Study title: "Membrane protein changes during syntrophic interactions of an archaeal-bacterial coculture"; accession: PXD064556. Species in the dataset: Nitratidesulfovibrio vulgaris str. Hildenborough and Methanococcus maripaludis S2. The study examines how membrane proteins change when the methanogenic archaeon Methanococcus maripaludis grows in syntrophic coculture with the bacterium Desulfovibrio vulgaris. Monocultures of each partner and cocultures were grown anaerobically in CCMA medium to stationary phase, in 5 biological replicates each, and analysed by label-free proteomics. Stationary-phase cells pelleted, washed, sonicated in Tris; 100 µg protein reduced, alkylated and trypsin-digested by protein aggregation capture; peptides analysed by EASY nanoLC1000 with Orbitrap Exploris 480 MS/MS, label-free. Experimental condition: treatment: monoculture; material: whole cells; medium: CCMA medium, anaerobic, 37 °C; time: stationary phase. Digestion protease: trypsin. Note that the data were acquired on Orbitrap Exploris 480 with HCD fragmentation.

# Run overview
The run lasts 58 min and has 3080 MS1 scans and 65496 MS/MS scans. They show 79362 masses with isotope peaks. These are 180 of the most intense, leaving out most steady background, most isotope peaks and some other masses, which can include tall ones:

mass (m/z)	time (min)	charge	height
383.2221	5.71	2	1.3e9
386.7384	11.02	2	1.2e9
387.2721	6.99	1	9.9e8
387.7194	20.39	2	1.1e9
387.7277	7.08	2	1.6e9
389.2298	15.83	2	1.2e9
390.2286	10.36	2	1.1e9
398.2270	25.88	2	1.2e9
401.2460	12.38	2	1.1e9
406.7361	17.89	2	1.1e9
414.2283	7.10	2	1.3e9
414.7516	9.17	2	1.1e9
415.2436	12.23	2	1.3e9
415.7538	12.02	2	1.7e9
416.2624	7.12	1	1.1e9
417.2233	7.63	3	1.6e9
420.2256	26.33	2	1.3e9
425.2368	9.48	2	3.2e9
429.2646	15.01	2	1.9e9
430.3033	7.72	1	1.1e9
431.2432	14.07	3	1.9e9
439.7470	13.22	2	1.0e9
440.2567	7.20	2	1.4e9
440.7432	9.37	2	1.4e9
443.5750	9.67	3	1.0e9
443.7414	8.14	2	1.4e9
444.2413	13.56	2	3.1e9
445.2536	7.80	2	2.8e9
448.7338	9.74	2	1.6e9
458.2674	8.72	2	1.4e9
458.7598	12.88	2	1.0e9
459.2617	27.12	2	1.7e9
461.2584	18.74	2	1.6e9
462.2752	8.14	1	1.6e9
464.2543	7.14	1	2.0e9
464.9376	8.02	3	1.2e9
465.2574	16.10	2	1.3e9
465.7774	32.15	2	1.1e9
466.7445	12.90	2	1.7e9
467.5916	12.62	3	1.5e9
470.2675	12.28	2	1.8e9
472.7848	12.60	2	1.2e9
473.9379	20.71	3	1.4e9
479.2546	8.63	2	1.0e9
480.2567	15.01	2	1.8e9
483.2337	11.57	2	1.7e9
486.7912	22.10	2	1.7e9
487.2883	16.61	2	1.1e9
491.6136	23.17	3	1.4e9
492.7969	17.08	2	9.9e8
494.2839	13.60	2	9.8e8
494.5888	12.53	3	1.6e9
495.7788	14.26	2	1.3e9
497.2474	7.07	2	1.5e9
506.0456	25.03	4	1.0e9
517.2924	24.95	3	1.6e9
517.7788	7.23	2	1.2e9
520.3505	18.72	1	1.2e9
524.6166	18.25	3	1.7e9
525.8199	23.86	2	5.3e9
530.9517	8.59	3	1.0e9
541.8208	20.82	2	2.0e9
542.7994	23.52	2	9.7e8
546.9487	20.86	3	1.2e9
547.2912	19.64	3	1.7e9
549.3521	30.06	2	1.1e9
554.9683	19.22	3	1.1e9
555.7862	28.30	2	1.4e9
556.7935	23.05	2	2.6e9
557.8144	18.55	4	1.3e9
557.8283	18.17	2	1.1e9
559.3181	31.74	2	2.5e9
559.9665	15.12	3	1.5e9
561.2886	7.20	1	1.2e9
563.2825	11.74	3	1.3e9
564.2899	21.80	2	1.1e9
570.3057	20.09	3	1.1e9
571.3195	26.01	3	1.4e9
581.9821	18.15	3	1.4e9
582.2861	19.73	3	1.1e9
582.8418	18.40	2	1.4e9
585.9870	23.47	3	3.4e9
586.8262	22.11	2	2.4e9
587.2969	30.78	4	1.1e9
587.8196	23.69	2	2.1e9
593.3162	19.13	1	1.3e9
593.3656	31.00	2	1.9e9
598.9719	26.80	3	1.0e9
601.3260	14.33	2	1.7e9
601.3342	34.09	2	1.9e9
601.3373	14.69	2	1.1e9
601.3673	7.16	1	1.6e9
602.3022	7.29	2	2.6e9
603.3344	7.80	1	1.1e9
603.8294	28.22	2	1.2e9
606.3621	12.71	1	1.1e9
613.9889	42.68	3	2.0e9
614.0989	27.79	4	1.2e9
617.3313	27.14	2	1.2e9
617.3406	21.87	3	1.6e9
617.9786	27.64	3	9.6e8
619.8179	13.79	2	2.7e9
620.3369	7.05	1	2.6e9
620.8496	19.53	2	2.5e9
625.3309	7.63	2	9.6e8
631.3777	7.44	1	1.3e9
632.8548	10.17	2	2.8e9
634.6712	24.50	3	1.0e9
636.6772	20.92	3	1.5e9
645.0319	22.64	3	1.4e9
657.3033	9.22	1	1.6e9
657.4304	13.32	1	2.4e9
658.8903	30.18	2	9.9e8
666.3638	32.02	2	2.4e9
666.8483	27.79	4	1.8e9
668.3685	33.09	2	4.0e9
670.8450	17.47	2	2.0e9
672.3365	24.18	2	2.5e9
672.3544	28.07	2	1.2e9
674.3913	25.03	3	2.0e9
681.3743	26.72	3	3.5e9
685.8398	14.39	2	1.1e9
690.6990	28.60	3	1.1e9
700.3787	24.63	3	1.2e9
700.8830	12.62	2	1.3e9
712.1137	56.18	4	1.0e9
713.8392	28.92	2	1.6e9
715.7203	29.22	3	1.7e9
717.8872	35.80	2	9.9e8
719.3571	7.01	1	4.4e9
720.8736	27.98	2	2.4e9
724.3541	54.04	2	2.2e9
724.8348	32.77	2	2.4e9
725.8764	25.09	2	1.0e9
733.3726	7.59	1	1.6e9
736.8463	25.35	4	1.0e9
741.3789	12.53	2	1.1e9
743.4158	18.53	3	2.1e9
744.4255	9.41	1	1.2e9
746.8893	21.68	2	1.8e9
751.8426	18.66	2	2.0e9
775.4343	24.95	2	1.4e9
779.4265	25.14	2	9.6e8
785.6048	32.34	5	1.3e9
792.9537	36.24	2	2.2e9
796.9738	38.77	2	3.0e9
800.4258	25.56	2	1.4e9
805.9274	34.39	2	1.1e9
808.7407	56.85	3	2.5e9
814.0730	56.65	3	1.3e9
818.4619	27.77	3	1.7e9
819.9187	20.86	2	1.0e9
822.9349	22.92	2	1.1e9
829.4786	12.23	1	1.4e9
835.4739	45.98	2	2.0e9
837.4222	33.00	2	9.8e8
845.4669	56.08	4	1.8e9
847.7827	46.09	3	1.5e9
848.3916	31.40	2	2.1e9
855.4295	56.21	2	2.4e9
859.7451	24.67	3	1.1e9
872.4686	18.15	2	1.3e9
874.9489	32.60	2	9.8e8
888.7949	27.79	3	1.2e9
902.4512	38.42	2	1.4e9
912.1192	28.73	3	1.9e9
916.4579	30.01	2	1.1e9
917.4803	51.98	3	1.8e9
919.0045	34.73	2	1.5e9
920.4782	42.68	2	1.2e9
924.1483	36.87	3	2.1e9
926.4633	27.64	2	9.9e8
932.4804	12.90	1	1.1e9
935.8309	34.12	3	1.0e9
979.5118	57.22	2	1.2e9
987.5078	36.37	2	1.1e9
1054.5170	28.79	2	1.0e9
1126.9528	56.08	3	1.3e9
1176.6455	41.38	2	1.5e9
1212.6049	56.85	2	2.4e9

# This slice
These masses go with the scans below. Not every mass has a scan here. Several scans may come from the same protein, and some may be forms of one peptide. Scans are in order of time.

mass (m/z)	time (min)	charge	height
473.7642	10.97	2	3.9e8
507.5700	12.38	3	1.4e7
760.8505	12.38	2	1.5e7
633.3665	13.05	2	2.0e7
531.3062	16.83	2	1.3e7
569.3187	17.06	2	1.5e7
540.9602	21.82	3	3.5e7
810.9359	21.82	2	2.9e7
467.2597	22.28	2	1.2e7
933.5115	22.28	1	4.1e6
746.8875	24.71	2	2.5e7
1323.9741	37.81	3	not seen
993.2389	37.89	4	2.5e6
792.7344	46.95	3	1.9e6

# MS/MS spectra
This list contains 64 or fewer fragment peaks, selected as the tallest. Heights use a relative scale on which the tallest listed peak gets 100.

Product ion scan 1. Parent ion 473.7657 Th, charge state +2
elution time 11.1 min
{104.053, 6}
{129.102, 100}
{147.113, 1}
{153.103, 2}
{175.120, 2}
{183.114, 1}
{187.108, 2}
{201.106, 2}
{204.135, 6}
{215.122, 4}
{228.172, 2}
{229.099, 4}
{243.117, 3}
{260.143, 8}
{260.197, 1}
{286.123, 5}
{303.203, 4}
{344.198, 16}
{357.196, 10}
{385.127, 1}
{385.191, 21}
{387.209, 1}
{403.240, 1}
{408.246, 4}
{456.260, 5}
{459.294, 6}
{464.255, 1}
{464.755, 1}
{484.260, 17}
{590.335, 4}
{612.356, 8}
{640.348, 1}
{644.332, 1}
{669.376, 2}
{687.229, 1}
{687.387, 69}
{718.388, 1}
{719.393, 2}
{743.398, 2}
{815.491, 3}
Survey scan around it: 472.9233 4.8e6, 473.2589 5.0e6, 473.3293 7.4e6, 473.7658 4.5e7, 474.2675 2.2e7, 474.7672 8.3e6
Assigned peaks:
* 204.135 = y2
* 303.203 = y3
* 459.294 = y5
* 590.335 = y6
* 687.387 = y7
* 344.198 = y7++
* 408.246 = y8++
* 260.143 = b2
* 357.196 = b3
* 644.332 = b6
* 743.398 = b7
* 187.108 = y2-NH3
* 243.117 = b2-NH3
* 464.755 = parent-H2O++
* 201.106 = int(PM-CO)
* 228.172 = int(VK)
* 229.099 = int(PM)
* 286.123 = int(PMG)
* 385.191 = int(PMGV)
* 387.209 = int(MGVV)
* 484.260 = int(PMGVV)
* 612.356 = int(PMGVVK)
* 104.053 = imm M
Top candidate: MKPMGVVKG (99%)
From: tRNA-splicing ligase RtcB (rtcB, Q6LXF9)

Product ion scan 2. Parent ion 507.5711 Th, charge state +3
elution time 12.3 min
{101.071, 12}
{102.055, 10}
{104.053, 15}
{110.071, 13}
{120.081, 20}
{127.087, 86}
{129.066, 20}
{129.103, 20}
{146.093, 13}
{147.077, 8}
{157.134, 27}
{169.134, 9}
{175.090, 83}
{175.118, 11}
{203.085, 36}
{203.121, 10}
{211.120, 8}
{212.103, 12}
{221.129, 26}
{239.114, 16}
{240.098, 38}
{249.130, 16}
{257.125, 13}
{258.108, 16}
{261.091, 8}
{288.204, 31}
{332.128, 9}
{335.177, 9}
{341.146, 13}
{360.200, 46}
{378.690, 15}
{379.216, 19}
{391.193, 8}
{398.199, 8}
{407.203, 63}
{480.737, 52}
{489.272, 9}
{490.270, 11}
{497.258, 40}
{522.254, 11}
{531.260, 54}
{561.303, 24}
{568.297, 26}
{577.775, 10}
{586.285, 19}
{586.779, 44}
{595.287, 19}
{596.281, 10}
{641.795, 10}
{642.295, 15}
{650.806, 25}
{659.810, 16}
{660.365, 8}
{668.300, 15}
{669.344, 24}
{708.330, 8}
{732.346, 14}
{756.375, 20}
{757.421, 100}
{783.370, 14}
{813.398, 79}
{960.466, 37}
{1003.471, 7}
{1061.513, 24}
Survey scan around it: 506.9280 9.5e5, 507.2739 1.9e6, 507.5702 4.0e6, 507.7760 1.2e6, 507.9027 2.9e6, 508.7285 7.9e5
Assigned peaks:
* 175.118 = y1
* 360.200 = y4
* 497.258 = y5
* 249.130 = y5++
* 568.297 = y6
* 669.344 = y7
* 335.177 = y7++
* 756.375 = y8
* 378.690 = y8++
* 813.398 = y9
* 407.203 = y9++
* 960.466 = y10
* 480.737 = y10++
* 1061.513 = y11
* 531.260 = y11++
* 595.287 = y12++
* 659.810 = y13++
* 203.085 = b2
* 332.128 = b3
* 398.199 = y9-H2O++
* 522.254 = y11-H2O++
* 586.285 = y12-H2O++
* 586.779 = y12-NH3++
* 650.806 = y13-H2O++
* 175.090 = a2
* 129.066 = int(GA)
* 240.098 = int(EQ-H2O)
* 258.108 = int(EQ)
* 261.091 = int(ME)
* 101.071 = imm Q
* 102.055 = imm E
* 104.053 = imm M
* 110.071 = imm H
* 120.081 = imm F
Top candidate: AMEQTFGSTAHGAGR (99%)
From: tRNA-splicing ligase RtcB (rtcB, Q6LXF9)

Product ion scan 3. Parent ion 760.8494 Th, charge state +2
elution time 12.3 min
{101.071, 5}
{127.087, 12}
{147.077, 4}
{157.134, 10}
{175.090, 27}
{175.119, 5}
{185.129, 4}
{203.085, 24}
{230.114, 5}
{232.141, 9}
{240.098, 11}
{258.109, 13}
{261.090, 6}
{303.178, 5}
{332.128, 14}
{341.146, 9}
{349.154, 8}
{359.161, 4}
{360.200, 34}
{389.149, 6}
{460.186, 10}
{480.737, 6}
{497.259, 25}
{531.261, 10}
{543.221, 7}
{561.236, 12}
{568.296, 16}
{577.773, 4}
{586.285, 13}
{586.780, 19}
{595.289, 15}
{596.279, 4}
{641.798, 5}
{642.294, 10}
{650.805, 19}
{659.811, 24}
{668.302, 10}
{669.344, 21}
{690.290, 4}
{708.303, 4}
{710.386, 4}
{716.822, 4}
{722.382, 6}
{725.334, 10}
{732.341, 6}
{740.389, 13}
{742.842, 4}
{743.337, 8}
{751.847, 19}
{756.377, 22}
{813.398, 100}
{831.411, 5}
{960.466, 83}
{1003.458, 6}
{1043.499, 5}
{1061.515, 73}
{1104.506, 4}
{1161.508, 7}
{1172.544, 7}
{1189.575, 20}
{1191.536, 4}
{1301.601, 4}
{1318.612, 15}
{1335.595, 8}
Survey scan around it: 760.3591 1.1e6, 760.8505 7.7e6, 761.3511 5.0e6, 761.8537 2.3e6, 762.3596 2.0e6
The same neutral mass as scan 2, in a different charge state and at about the same time. The peaks in common include scan 2's y8, y9, y10, y10++, y11, y11++, y12++ and y13++.
Assigned peaks:
* 175.119 = y1
* 232.141 = y2
* 303.178 = y3
* 360.200 = y4
* 497.259 = y5
* 568.296 = y6
* 669.344 = y7
* 756.377 = y8
* 813.398 = y9
* 960.466 = y10
* 480.737 = y10++
* 1061.515 = y11
* 531.261 = y11++
* 1189.575 = y12
* 595.289 = y12++
* 1318.612 = y13
* 659.811 = y13++
* 725.334 = y14++
* 203.085 = b2
* 332.128 = b3
* 460.186 = b4
* 561.236 = b5
* 708.303 = b6
* 1161.508 = b11
* 1043.499 = y11-H2O
* 1172.544 = y12-NH3
* 586.285 = y12-H2O++
* 586.780 = y12-NH3++
* 1301.601 = y13-NH3
* 650.805 = y13-H2O++
* 716.822 = y14-NH3++
* 543.221 = b5-H2O
* 690.290 = b6-H2O
* 175.090 = a2
* 751.847 = parent-H2O++
* 230.114 = int(QT)
* 240.098 = int(EQ-H2O)
* 258.109 = int(EQ)
* 261.090 = int(ME)
* 389.149 = int(MEQ)
* 101.071 = imm Q
Top candidate: AMEQTFGSTAHGAGR (99%)
From: tRNA-splicing ligase RtcB (rtcB, Q6LXF9)

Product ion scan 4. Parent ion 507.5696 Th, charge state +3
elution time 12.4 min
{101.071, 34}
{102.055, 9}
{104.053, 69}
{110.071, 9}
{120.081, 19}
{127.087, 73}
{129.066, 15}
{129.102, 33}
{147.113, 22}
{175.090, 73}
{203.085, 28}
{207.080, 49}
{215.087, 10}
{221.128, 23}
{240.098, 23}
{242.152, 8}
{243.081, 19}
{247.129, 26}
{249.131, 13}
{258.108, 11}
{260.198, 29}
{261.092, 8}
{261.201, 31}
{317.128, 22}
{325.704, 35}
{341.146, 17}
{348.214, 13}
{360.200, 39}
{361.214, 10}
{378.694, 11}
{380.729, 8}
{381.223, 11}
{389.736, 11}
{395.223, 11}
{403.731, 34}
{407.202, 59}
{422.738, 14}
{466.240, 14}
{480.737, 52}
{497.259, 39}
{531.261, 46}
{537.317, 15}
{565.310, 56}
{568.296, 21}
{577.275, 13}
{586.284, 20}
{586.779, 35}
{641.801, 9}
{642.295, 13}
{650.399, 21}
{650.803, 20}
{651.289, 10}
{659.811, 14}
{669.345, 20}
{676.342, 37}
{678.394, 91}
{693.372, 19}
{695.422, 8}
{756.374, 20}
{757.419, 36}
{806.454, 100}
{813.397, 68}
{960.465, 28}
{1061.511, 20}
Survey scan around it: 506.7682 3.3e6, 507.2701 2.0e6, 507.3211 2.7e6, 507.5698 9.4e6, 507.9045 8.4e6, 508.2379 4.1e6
The same neutral mass as scan 3, in a different charge state and at about the same time. Recurring here: scan 3's y7, y8, y9, y10, y10++, y11, y11++ and y13++.
Assigned peaks:
* 360.200 = y4
* 497.259 = y5
* 249.131 = y5++
* 568.296 = y6
* 669.345 = y7
* 756.374 = y8
* 378.694 = y8++
* 813.397 = y9
* 407.202 = y9++
* 960.465 = y10
* 480.737 = y10++
* 1061.511 = y11
* 531.261 = y11++
* 659.811 = y13++
* 203.085 = b2
* 586.284 = y12-H2O++
* 586.779 = y12-NH3++
* 650.803 = y13-H2O++
* 175.090 = a2
* 129.066 = int(GA)
* 240.098 = int(EQ-H2O)
* 243.081 = int(ME-H2O)
* 258.108 = int(EQ)
* 261.092 = int(ME)
* 101.071 = imm Q
* 102.055 = imm E
* 104.053 = imm M
* 110.071 = imm H
* 120.081 = imm F
Top candidate: AMEQTFGSTAHGAGR (99%)
From: tRNA-splicing ligase RtcB (rtcB, Q6LXF9)

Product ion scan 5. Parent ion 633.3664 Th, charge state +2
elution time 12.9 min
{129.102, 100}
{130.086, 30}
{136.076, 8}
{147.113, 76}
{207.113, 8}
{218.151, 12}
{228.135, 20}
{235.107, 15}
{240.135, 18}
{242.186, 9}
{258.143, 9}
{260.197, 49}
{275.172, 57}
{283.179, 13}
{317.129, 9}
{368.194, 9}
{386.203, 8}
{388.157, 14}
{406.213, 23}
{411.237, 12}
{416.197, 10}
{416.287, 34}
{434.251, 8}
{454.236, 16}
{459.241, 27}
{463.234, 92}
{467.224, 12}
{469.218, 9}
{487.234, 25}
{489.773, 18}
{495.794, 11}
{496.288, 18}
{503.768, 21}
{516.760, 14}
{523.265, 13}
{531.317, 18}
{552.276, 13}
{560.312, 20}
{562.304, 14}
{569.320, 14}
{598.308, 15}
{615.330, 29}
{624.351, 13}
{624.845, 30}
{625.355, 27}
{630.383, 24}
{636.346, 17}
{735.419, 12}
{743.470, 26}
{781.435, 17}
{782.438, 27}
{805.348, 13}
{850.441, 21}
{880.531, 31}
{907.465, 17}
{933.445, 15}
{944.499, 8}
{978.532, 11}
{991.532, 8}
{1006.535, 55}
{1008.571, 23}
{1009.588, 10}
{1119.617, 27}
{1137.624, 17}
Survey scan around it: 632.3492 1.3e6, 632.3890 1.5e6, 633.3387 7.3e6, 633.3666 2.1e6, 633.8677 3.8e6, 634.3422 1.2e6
Assigned peaks:
* 147.113 = y1
* 260.197 = y2
* 416.287 = y4
* 531.317 = y5
* 630.383 = y6
* 743.470 = y7
* 880.531 = y8
* 1008.571 = y9
* 1137.624 = y10
* 569.320 = y10++
* 258.143 = b2
* 386.203 = b3
* 523.265 = b4
* 636.346 = b5
* 735.419 = b6
* 850.441 = b7
* 907.465 = b8
* 454.236 = b8++
* 1006.535 = b9
* 503.768 = b9++
* 1119.617 = b10
* 560.312 = b10++
* 129.102 = y1-H2O
* 130.086 = y1-NH3
* 242.186 = y2-H2O
* 495.794 = y9-H2O++
* 496.288 = y9-NH3++
* 240.135 = b2-H2O
* 368.194 = b3-H2O
* 978.532 = a9
* 624.351 = parent-H2O++
* 624.845 = parent-NH3++
Top candidate: KEQHLVDGVLK (99%)
From: tRNA-splicing ligase RtcB (rtcB, Q6LXF9)

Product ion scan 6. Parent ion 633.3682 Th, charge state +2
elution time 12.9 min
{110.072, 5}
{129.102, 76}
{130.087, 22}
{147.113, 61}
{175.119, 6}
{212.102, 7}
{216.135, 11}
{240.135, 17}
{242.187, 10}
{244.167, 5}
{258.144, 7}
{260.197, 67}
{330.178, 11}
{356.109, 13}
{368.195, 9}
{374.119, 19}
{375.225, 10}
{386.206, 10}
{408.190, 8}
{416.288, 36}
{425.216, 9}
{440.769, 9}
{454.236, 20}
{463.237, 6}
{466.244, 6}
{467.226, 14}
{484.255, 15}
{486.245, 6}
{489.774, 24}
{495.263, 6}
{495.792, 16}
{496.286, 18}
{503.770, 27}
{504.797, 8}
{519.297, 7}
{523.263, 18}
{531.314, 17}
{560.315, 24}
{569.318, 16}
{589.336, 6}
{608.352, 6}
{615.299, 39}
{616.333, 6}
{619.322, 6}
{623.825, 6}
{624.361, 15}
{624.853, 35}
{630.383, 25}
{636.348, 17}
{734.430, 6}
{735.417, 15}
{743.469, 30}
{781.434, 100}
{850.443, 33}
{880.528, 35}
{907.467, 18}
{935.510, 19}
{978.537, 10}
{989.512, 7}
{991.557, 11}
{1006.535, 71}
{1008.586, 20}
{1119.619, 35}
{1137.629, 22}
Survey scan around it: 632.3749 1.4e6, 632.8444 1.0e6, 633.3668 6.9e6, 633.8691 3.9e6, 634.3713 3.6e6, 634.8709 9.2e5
Same precursor as scan 5 and at about the same time. Recurring here: that scan's y4, y5, y6, y7, y8, y9, y10 and y10++.
Assigned peaks:
* 147.113 = y1
* 260.197 = y2
* 416.288 = y4
* 531.314 = y5
* 630.383 = y6
* 743.469 = y7
* 880.528 = y8
* 440.769 = y8++
* 1008.586 = y9
* 504.797 = y9++
* 1137.629 = y10
* 569.318 = y10++
* 258.144 = b2
* 386.206 = b3
* 523.263 = b4
* 636.348 = b5
* 735.417 = b6
* 850.443 = b7
* 907.467 = b8
* 454.236 = b8++
* 1006.535 = b9
* 503.770 = b9++
* 1119.619 = b10
* 560.315 = b10++
* 129.102 = y1-H2O
* 130.087 = y1-NH3
* 242.187 = y2-H2O
* 991.557 = y9-NH3
* 495.792 = y9-H2O++
* 496.286 = y9-NH3++
* 240.135 = b2-H2O
* 368.195 = b3-H2O
* 619.322 = b5-NH3
* 989.512 = b9-NH3
* 608.352 = a5
* 978.537 = a9
* 624.361 = parent-H2O++
* 624.853 = parent-NH3++
* 110.072 = imm H
Top candidate: KEQHLVDGVLK (99%)
From: tRNA-splicing ligase RtcB (rtcB, Q6LXF9)

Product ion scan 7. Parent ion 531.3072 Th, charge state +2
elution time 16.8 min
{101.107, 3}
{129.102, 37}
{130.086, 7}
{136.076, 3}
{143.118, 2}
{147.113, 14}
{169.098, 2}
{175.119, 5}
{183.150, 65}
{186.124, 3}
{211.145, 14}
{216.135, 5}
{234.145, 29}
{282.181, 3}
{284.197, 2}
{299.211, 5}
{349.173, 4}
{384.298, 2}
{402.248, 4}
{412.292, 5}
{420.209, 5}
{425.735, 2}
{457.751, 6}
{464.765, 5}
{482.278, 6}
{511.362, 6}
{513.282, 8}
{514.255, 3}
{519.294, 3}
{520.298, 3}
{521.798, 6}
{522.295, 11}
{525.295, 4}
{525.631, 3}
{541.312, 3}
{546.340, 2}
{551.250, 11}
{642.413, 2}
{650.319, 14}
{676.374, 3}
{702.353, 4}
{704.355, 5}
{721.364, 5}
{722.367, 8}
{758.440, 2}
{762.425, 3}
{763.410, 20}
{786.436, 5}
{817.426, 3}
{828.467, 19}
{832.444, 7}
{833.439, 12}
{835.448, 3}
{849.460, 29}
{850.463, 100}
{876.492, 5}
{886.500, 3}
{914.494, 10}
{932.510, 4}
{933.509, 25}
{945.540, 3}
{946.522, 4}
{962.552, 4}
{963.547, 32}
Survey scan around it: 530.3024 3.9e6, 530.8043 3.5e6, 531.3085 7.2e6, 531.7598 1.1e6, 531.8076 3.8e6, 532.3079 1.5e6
Assigned peaks:
* 147.113 = y1
* 234.145 = y2
* 349.173 = y3
* 420.209 = y4
* 551.250 = y5
* 650.319 = y6
* 763.410 = y7
* 876.492 = y8
* 933.509 = y9
* 186.124 = b2
* 299.211 = b3
* 412.292 = b4
* 511.362 = b5
* 828.467 = b8
* 129.102 = y1-H2O
* 130.086 = y1-NH3
* 216.135 = y2-H2O
* 169.098 = b2-NH3
* 282.181 = b3-NH3
* 101.107 = a1
* 384.298 = a4
* 522.295 = parent-H2O++
* 284.197 = int(GIL)
Top candidate: KGILVMADSK (99%)
From: tRNA-splicing ligase RtcB (rtcB, Q6LXF9)

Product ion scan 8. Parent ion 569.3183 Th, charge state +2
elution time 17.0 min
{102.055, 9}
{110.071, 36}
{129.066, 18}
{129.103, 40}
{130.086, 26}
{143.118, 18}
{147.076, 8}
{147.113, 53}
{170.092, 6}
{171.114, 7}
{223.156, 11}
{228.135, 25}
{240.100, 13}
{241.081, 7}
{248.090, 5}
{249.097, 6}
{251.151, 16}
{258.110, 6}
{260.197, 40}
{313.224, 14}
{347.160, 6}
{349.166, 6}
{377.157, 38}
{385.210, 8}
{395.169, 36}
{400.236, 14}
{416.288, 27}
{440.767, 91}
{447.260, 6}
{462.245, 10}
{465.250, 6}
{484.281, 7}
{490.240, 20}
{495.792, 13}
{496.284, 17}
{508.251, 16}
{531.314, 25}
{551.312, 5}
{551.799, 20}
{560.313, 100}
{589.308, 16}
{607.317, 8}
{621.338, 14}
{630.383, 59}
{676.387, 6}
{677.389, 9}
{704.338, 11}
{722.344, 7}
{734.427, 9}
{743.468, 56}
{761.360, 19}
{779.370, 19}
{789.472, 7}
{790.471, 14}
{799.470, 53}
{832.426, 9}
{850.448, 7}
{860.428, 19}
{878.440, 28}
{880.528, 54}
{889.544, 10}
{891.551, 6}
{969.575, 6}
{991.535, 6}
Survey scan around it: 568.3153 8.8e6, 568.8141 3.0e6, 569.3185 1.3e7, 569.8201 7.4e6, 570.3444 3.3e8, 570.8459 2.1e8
Relative to scan 5, this peptide measures about 128.10 Da lighter. Shared peaks include scan 5's y1, y2, y4, y5, y6, y7 and y8. Shifted by that mass: scan 5's b3 to 258.110 (b2 here), b4 to 395.169 (b3 here), b5 to 508.251 (b4 here), b6 to 607.317 (b5 here), b7 to 722.344 (b6 here).
Assigned peaks:
* 147.113 = y1
* 260.197 = y2
* 416.288 = y4
* 531.314 = y5
* 630.383 = y6
* 743.468 = y7
* 880.528 = y8
* 440.767 = y8++
* 258.110 = b2
* 395.169 = b3
* 508.251 = b4
* 607.317 = b5
* 722.344 = b6
* 779.370 = b7
* 878.440 = b8
* 129.103 = y1-H2O
* 130.086 = y1-NH3
* 495.792 = y9-H2O++
* 496.284 = y9-NH3++
* 240.100 = b2-H2O
* 241.081 = b2-NH3
* 377.157 = b3-H2O
* 490.240 = b4-H2O
* 589.308 = b5-H2O
* 704.338 = b6-H2O
* 761.360 = b7-H2O
* 860.428 = b8-H2O
* 102.055 = a1
* 850.448 = a8
* 560.313 = parent-H2O++
* 223.156 = int(HL-CO)
* 251.151 = int(HL)
* 385.210 = int(LVDG)
* 465.250 = int(HLVD)
* 110.071 = imm H
Top candidate: EQHLVDGVLK (99%)
From: tRNA-splicing ligase RtcB (rtcB, Q6LXF9)

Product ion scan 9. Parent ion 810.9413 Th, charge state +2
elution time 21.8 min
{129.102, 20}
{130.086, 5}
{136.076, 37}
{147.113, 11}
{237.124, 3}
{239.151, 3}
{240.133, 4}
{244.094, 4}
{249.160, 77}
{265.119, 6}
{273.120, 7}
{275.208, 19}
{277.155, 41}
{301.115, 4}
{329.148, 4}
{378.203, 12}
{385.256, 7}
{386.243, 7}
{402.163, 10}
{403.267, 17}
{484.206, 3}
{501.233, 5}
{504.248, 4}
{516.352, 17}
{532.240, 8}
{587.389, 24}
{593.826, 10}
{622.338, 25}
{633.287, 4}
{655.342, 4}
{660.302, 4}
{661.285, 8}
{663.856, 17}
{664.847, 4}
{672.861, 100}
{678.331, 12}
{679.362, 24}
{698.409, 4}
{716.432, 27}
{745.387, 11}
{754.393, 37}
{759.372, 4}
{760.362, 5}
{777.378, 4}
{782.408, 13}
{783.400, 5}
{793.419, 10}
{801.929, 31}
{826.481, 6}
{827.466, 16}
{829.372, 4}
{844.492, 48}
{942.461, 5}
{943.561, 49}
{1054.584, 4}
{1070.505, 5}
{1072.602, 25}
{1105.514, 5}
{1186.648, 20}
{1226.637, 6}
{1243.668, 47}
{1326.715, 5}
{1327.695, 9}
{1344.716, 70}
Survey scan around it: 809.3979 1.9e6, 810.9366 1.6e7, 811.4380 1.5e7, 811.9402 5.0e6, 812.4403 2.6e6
Assigned peaks:
* 147.113 = y1
* 275.208 = y2
* 403.267 = y3
* 516.352 = y4
* 587.389 = y5
* 716.432 = y6
* 844.492 = y7
* 943.561 = y8
* 1072.602 = y9
* 1186.648 = y10
* 593.826 = y10++
* 1243.668 = y11
* 622.338 = y11++
* 1344.716 = y12
* 672.861 = y12++
* 754.393 = y13++
* 277.155 = b2
* 378.203 = b3
* 777.378 = b7
* 1105.514 = b10
* 129.102 = y1-H2O
* 130.086 = y1-NH3
* 385.256 = y3-H2O
* 386.243 = y3-NH3
* 826.481 = y7-H2O
* 827.466 = y7-NH3
* 1054.584 = y9-H2O
* 1226.637 = y11-NH3
* 1326.715 = y12-H2O
* 1327.695 = y12-NH3
* 663.856 = y12-H2O++
* 745.387 = y13-H2O++
* 532.240 = b5-NH3
* 660.302 = b6-H2O
* 661.285 = b6-NH3
* 759.372 = b7-H2O
* 249.160 = a2
* 801.929 = parent-H2O++
* 237.124 = int(YT-CO)
* 244.094 = int(NE)
* 265.119 = int(YT)
* 273.120 = int(TGN)
* 301.115 = int(GNE)
* 329.148 = int(QEA)
* 402.163 = int(TGNE)
* 136.076 = imm Y
Top candidate: LYTGNEVQEALQKK (99%)
From: tRNA-splicing ligase RtcB (rtcB, Q6LXF9)

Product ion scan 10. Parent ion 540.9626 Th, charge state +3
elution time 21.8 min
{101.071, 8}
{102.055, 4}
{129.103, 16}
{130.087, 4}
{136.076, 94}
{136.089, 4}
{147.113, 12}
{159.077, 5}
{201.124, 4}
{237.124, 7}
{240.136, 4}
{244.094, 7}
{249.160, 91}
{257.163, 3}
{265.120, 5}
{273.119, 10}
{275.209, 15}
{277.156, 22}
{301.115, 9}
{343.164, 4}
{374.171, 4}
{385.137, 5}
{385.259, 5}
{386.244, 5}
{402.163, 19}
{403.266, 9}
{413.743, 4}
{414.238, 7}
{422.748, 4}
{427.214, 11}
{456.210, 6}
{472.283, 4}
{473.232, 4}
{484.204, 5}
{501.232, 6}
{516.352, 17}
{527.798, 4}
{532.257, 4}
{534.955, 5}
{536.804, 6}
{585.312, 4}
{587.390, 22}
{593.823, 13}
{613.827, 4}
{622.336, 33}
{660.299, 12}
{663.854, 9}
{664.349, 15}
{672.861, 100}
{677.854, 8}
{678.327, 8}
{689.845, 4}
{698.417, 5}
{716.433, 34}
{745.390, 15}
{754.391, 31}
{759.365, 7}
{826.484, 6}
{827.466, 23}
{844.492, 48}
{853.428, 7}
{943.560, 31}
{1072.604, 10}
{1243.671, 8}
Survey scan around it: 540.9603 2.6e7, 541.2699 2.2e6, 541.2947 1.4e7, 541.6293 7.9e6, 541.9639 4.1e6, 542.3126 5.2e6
The same neutral mass as scan 9, at another charge and at about the same time. The peaks in common include that scan's y7, y8, y9, y10++, y11, y11++, y12++ and y13++.
Assigned peaks:
* 147.113 = y1
* 275.209 = y2
* 403.266 = y3
* 516.352 = y4
* 587.390 = y5
* 716.433 = y6
* 844.492 = y7
* 422.748 = y7++
* 943.560 = y8
* 472.283 = y8++
* 1072.604 = y9
* 536.804 = y9++
* 593.823 = y10++
* 1243.671 = y11
* 622.336 = y11++
* 672.861 = y12++
* 754.391 = y13++
* 277.156 = b2
* 129.103 = y1-H2O
* 130.087 = y1-NH3
* 385.259 = y3-H2O
* 386.244 = y3-NH3
* 698.417 = y6-H2O
* 826.484 = y7-H2O
* 827.466 = y7-NH3
* 413.743 = y7-H2O++
* 414.238 = y7-NH3++
* 527.798 = y9-H2O++
* 585.312 = y10-NH3++
* 613.827 = y11-NH3++
* 663.854 = y12-H2O++
* 664.349 = y12-NH3++
* 745.390 = y13-H2O++
* 660.299 = b6-H2O
* 759.365 = b7-H2O
* 249.160 = a2
* 534.955 = parent-H2O+++
* 159.077 = int(TG)
* 237.124 = int(YT-CO)
* 244.094 = int(NE)
* 257.163 = int(QK)
* 265.120 = int(YT)
* 273.119 = int(TGN)
* 301.115 = int(GNE)
* 343.164 = int(NEV)
* 402.163 = int(TGNE)
* 101.071 = imm Q
* 102.055 = imm E
* 136.076 = imm Y
Top candidate: LYTGNEVQEALQKK (99%)
From: tRNA-splicing ligase RtcB (rtcB, Q6LXF9)

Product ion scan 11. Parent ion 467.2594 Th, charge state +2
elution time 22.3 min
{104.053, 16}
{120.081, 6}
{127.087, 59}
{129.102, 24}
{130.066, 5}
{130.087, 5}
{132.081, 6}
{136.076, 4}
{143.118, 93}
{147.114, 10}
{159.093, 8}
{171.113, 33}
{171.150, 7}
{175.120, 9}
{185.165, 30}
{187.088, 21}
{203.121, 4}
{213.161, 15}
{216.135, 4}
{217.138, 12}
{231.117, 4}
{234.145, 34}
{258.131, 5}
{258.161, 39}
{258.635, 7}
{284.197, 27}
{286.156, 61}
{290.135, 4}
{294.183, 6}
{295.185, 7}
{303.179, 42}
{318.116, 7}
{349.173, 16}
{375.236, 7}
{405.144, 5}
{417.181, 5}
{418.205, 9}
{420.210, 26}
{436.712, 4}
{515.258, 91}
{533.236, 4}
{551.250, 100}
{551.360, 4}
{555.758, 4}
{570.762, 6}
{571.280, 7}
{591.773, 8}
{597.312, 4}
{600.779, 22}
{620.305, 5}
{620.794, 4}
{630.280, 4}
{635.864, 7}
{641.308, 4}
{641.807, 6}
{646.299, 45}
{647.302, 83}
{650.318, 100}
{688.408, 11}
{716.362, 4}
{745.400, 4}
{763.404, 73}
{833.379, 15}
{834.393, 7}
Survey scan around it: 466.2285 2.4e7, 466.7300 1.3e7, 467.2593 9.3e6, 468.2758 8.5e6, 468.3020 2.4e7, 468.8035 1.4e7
Compared with scan 7, this peptide measures about 128.10 Da lighter. Recurring here: scan 7's y1, y2, y3, y4, y5, y6 and y7. Shifted by that mass: scan 7's b3 to 171.113 (b2 here), b4 to 284.197 (b3 here).
Assigned peaks:
* 147.114 = y1
* 234.145 = y2
* 349.173 = y3
* 420.210 = y4
* 551.250 = y5
* 650.318 = y6
* 763.404 = y7
* 171.113 = b2
* 284.197 = b3
* 129.102 = y1-H2O
* 130.087 = y1-NH3
* 216.135 = y2-H2O
* 533.236 = y5-H2O
* 745.400 = y7-H2O
* 143.118 = a2
* 185.165 = int(LV-CO)
* 203.121 = int(VM-CO)
* 213.161 = int(LV)
* 231.117 = int(VM)
* 405.144 = int(MADS)
* 417.181 = int(VMAD)
* 104.053 = imm M
Top candidate: GILVMADSK (99%)
From: tRNA-splicing ligase RtcB (rtcB, Q6LXF9)

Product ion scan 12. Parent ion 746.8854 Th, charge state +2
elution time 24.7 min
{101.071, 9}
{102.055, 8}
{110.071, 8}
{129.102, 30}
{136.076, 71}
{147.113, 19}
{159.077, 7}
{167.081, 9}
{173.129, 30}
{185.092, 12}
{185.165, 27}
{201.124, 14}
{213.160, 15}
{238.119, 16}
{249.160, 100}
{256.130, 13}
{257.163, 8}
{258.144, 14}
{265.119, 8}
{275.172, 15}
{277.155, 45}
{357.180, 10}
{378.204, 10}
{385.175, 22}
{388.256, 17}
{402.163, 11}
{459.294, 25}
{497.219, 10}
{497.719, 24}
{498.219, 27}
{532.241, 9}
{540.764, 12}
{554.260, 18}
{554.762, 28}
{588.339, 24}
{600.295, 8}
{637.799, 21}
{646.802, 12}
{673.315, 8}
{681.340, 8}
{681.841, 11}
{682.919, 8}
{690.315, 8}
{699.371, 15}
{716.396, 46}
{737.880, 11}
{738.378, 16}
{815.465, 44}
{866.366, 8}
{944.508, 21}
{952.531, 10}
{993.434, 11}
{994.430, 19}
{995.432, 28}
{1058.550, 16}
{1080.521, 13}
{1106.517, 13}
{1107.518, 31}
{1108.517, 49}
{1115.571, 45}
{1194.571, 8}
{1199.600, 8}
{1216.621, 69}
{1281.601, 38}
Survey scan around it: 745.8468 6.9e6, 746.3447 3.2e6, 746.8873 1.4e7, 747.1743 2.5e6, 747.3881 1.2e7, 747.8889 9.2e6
Compared with scan 10, this peptide measures about 128.11 Da lighter. Shared peaks include scan 10's b2 and y1. Shifted by that mass: scan 10's y7 to 716.396 (y6 here), y8 to 815.465 (y7 here), y9 to 944.508 (y8 here), y11 to 1115.571 (y10 here).
Assigned peaks:
* 147.113 = y1
* 275.172 = y2
* 388.256 = y3
* 459.294 = y4
* 588.339 = y5
* 716.396 = y6
* 815.465 = y7
* 944.508 = y8
* 1058.550 = y9
* 1115.571 = y10
* 1216.621 = y11
* 277.155 = b2
* 378.204 = b3
* 129.102 = y1-H2O
* 257.163 = y2-H2O
* 258.144 = y2-NH3
* 699.371 = y6-NH3
* 1199.600 = y11-NH3
* 600.295 = y11-NH3++
* 681.340 = y12-H2O++
* 532.241 = b5-NH3
* 249.160 = a2
* 737.880 = parent-H2O++
* 738.378 = parent-NH3++
* 159.077 = int(TG)
* 265.119 = int(YT)
* 357.180 = int(EVQ)
* 402.163 = int(TGNE)
* 101.071 = imm Q
* 102.055 = imm E
* 136.076 = imm Y
* 681.841 = y12-H2O++ 13C
Top candidate: LYTGNEVQEALQK (99%)
From: tRNA-splicing ligase RtcB (rtcB, Q6LXF9)

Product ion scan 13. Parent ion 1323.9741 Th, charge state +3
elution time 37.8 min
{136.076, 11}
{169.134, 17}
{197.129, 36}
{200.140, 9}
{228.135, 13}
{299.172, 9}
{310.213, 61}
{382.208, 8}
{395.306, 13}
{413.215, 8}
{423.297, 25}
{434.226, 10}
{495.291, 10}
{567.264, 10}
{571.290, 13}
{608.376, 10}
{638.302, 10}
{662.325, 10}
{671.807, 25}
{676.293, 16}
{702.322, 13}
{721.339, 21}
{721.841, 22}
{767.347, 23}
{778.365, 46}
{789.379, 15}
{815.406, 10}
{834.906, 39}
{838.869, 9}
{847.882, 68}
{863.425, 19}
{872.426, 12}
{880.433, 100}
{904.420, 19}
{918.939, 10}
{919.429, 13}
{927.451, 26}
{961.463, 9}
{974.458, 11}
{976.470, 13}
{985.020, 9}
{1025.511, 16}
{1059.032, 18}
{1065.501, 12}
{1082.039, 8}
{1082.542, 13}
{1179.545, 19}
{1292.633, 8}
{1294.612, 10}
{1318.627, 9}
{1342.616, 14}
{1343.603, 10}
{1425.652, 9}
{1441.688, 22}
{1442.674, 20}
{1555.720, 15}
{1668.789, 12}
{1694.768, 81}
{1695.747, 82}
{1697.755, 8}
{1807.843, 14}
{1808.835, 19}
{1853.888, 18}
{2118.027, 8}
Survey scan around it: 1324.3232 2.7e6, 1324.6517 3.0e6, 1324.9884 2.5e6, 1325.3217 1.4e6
Assigned peaks:
* 434.226 = y4
* 571.290 = y5
* 702.322 = y6
* 815.406 = y7
* 1065.501 = y9
* 1294.612 = y12
* 1425.652 = y13
* 1694.768 = y16
* 847.882 = y16++
* 1807.843 = y17
* 904.420 = y17++
* 1059.032 = y20++
* 567.264 = b6
* 638.302 = b7
* 767.347 = b8
* 880.433 = b9
* 1179.545 = b12
* 1342.616 = b13
* 671.807 = b13++
* 1441.688 = b14
* 721.339 = b14++
* 1555.720 = b15
* 778.365 = b15++
* 1668.789 = b16
* 834.906 = b16++
* 863.425 = b17++
* 1853.888 = b18
* 927.451 = b18++
* 1025.511 = b20++
* 1082.039 = b21++
* 961.463 = y8-NH3
* 838.869 = y16-H2O++
* 918.939 = b18-NH3++
* 169.134 = int(PV-CO)
* 197.129 = int(PV)
* 200.140 = int(NI-CO)
* 228.135 = int(NI)
* 299.172 = int(IGQ)
* 310.213 = int(PVI)
* 382.208 = int(GQPV)
* 413.215 = int(NIGQ)
* 423.297 = int(PVII)
* 676.293 = int(PSDYVN)
* 136.076 = imm Y
* 721.841 = b14++ 13C
* 1082.542 = b21++ 13C
* 1808.835 = y17 13C
Top candidate: AFGPGHAEIPSDYVNIGQPVIIPGDMGTASYLMHGTEK (90%)
From: tRNA-splicing ligase RtcB (rtcB, Q6LXF9)

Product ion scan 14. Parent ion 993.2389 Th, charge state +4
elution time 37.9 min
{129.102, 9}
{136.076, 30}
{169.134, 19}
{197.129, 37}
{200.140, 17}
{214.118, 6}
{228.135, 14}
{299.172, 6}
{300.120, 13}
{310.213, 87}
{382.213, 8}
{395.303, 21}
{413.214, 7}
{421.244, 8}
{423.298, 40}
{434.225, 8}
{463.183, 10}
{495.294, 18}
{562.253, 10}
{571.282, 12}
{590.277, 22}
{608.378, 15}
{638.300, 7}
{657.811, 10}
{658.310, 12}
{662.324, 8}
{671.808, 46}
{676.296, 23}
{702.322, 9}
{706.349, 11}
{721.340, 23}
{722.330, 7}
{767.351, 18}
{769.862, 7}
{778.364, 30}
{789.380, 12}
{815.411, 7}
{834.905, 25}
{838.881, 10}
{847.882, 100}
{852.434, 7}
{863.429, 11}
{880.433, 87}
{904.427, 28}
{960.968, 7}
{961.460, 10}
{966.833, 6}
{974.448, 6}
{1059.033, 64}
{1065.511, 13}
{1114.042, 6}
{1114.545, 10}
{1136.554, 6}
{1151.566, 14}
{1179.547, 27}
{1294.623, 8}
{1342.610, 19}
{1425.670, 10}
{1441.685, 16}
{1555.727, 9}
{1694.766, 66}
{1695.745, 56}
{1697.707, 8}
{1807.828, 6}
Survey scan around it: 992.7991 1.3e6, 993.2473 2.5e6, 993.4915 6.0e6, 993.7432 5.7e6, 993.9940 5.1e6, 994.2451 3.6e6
Same neutral mass as scan 13, at another charge and at about the same time. The peaks in common include that scan's y9, y12, y13, y16, y16++, y17, y17++ and y20++.
Assigned peaks:
* 434.225 = y4
* 571.282 = y5
* 702.322 = y6
* 815.411 = y7
* 1065.511 = y9
* 1136.554 = y10
* 1294.623 = y12
* 1425.670 = y13
* 1694.766 = y16
* 847.882 = y16++
* 1807.828 = y17
* 904.427 = y17++
* 960.968 = y18++
* 1059.033 = y20++
* 706.349 = y20+++
* 1151.566 = y22++
* 638.300 = b7
* 767.351 = b8
* 880.433 = b9
* 1179.547 = b12
* 590.277 = b12++
* 1342.610 = b13
* 671.808 = b13++
* 1441.685 = b14
* 721.340 = b14++
* 1555.727 = b15
* 778.364 = b15++
* 834.905 = b16++
* 863.429 = b17++
* 129.102 = y1-H2O
* 961.460 = y8-NH3
* 838.881 = y16-H2O++
* 1114.042 = y21-H2O++
* 1114.545 = y21-NH3++
* 769.862 = b15-NH3++
* 852.434 = a9
* 169.134 = int(PV-CO)
* 197.129 = int(PV)
* 200.140 = int(NI-CO)
* 214.118 = int(VN)
* 228.135 = int(NI)
* 299.172 = int(IGQ)
* 300.120 = int(PSD)
* 310.213 = int(PVI)
* 382.213 = int(GQPV)
* 413.214 = int(NIGQ)
* 423.298 = int(PVII)
* 463.183 = int(PSDY)
* 562.253 = int(PSDYV)
* 676.296 = int(PSDYVN)
* 136.076 = imm Y
Top candidate: AFGPGHAEIPSDYVNIGQPVIIPGDMGTASYLMHGTEK (99%)
From: tRNA-splicing ligase RtcB (rtcB, Q6LXF9)

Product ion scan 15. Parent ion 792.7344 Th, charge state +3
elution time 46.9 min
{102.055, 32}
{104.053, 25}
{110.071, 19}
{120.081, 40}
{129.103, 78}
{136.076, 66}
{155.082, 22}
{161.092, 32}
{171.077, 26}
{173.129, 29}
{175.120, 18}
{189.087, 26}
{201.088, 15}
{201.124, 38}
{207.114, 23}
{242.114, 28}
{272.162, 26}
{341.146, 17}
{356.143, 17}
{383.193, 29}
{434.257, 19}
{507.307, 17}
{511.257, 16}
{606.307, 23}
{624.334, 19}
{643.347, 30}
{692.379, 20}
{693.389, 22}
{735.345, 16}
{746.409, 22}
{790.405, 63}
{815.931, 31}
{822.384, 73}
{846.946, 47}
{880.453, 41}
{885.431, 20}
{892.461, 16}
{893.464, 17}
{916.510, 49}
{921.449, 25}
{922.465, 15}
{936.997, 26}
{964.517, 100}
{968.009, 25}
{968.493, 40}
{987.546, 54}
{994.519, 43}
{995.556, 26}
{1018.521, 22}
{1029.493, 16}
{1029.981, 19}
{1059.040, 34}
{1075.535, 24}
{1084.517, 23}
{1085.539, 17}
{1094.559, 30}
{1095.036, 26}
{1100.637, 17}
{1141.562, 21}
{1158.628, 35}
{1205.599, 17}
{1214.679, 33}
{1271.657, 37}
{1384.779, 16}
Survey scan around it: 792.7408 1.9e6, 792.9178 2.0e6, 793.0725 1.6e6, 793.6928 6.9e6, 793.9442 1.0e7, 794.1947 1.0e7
Assigned peaks:
* 995.556 = y9
* 1158.628 = y10
* 1384.779 = y12
* 815.931 = y14++
* 880.453 = y15++
* 936.997 = y16++
* 994.519 = y17++
* 1059.040 = y18++
* 1094.559 = y19++
* 189.087 = b2
* 129.103 = y1-H2O
* 1085.539 = y19-H2O++
* 171.077 = b2-H2O
* 242.114 = b3-H2O
* 161.092 = a2
* 102.055 = imm E
* 104.053 = imm M
* 110.071 = imm H
* 136.076 = imm Y
Top candidate: TSAEDLEMDIIYDVAHNIAKK (90%)
From: tRNA-splicing ligase RtcB (rtcB, Q6LXF9)
Probable second peptide in the scan: TVAVNLAGIEGTLAAGK (2+), giving b2 201.124, b3 272.162, y8 746.409, y10 916.510, y11 987.546, y12 1100.637, y13 1214.679

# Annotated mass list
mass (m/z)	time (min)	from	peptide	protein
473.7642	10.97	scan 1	MKPMGVVKG	rtcB
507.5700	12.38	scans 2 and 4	AMEQTFGSTAHGAGR	rtcB
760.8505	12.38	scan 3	AMEQTFGSTAHGAGR	rtcB
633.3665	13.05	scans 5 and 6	KEQHLVDGVLK	rtcB
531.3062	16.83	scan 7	KGILVMADSK	rtcB
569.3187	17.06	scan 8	EQHLVDGVLK	rtcB
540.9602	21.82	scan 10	LYTGNEVQEALQKK	rtcB
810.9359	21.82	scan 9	LYTGNEVQEALQKK	rtcB
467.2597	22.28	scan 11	GILVMADSK	rtcB
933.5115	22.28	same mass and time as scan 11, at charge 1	GILVMADSK	rtcB
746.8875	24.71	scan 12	LYTGNEVQEALQK	rtcB
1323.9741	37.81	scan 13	AFGPGHAEIPSDYVNIGQPVIIPGDMGTASYLMHGTEK	rtcB
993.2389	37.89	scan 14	AFGPGHAEIPSDYVNIGQPVIIPGDMGTASYLMHGTEK	rtcB
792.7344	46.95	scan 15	TSAEDLEMDIIYDVAHNIAKK	rtcB

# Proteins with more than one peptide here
- Scans 1, 2, 3, 4, 5, 6, 7, 8, 9, 10, 11, 12, 13, 14 and 15: 10 peptides of tRNA-splicing ligase RtcB (rtcB, Q6LXF9). These scans cover residues 313-343, 355-407, 417-439 and 472-480 of its 480 residues.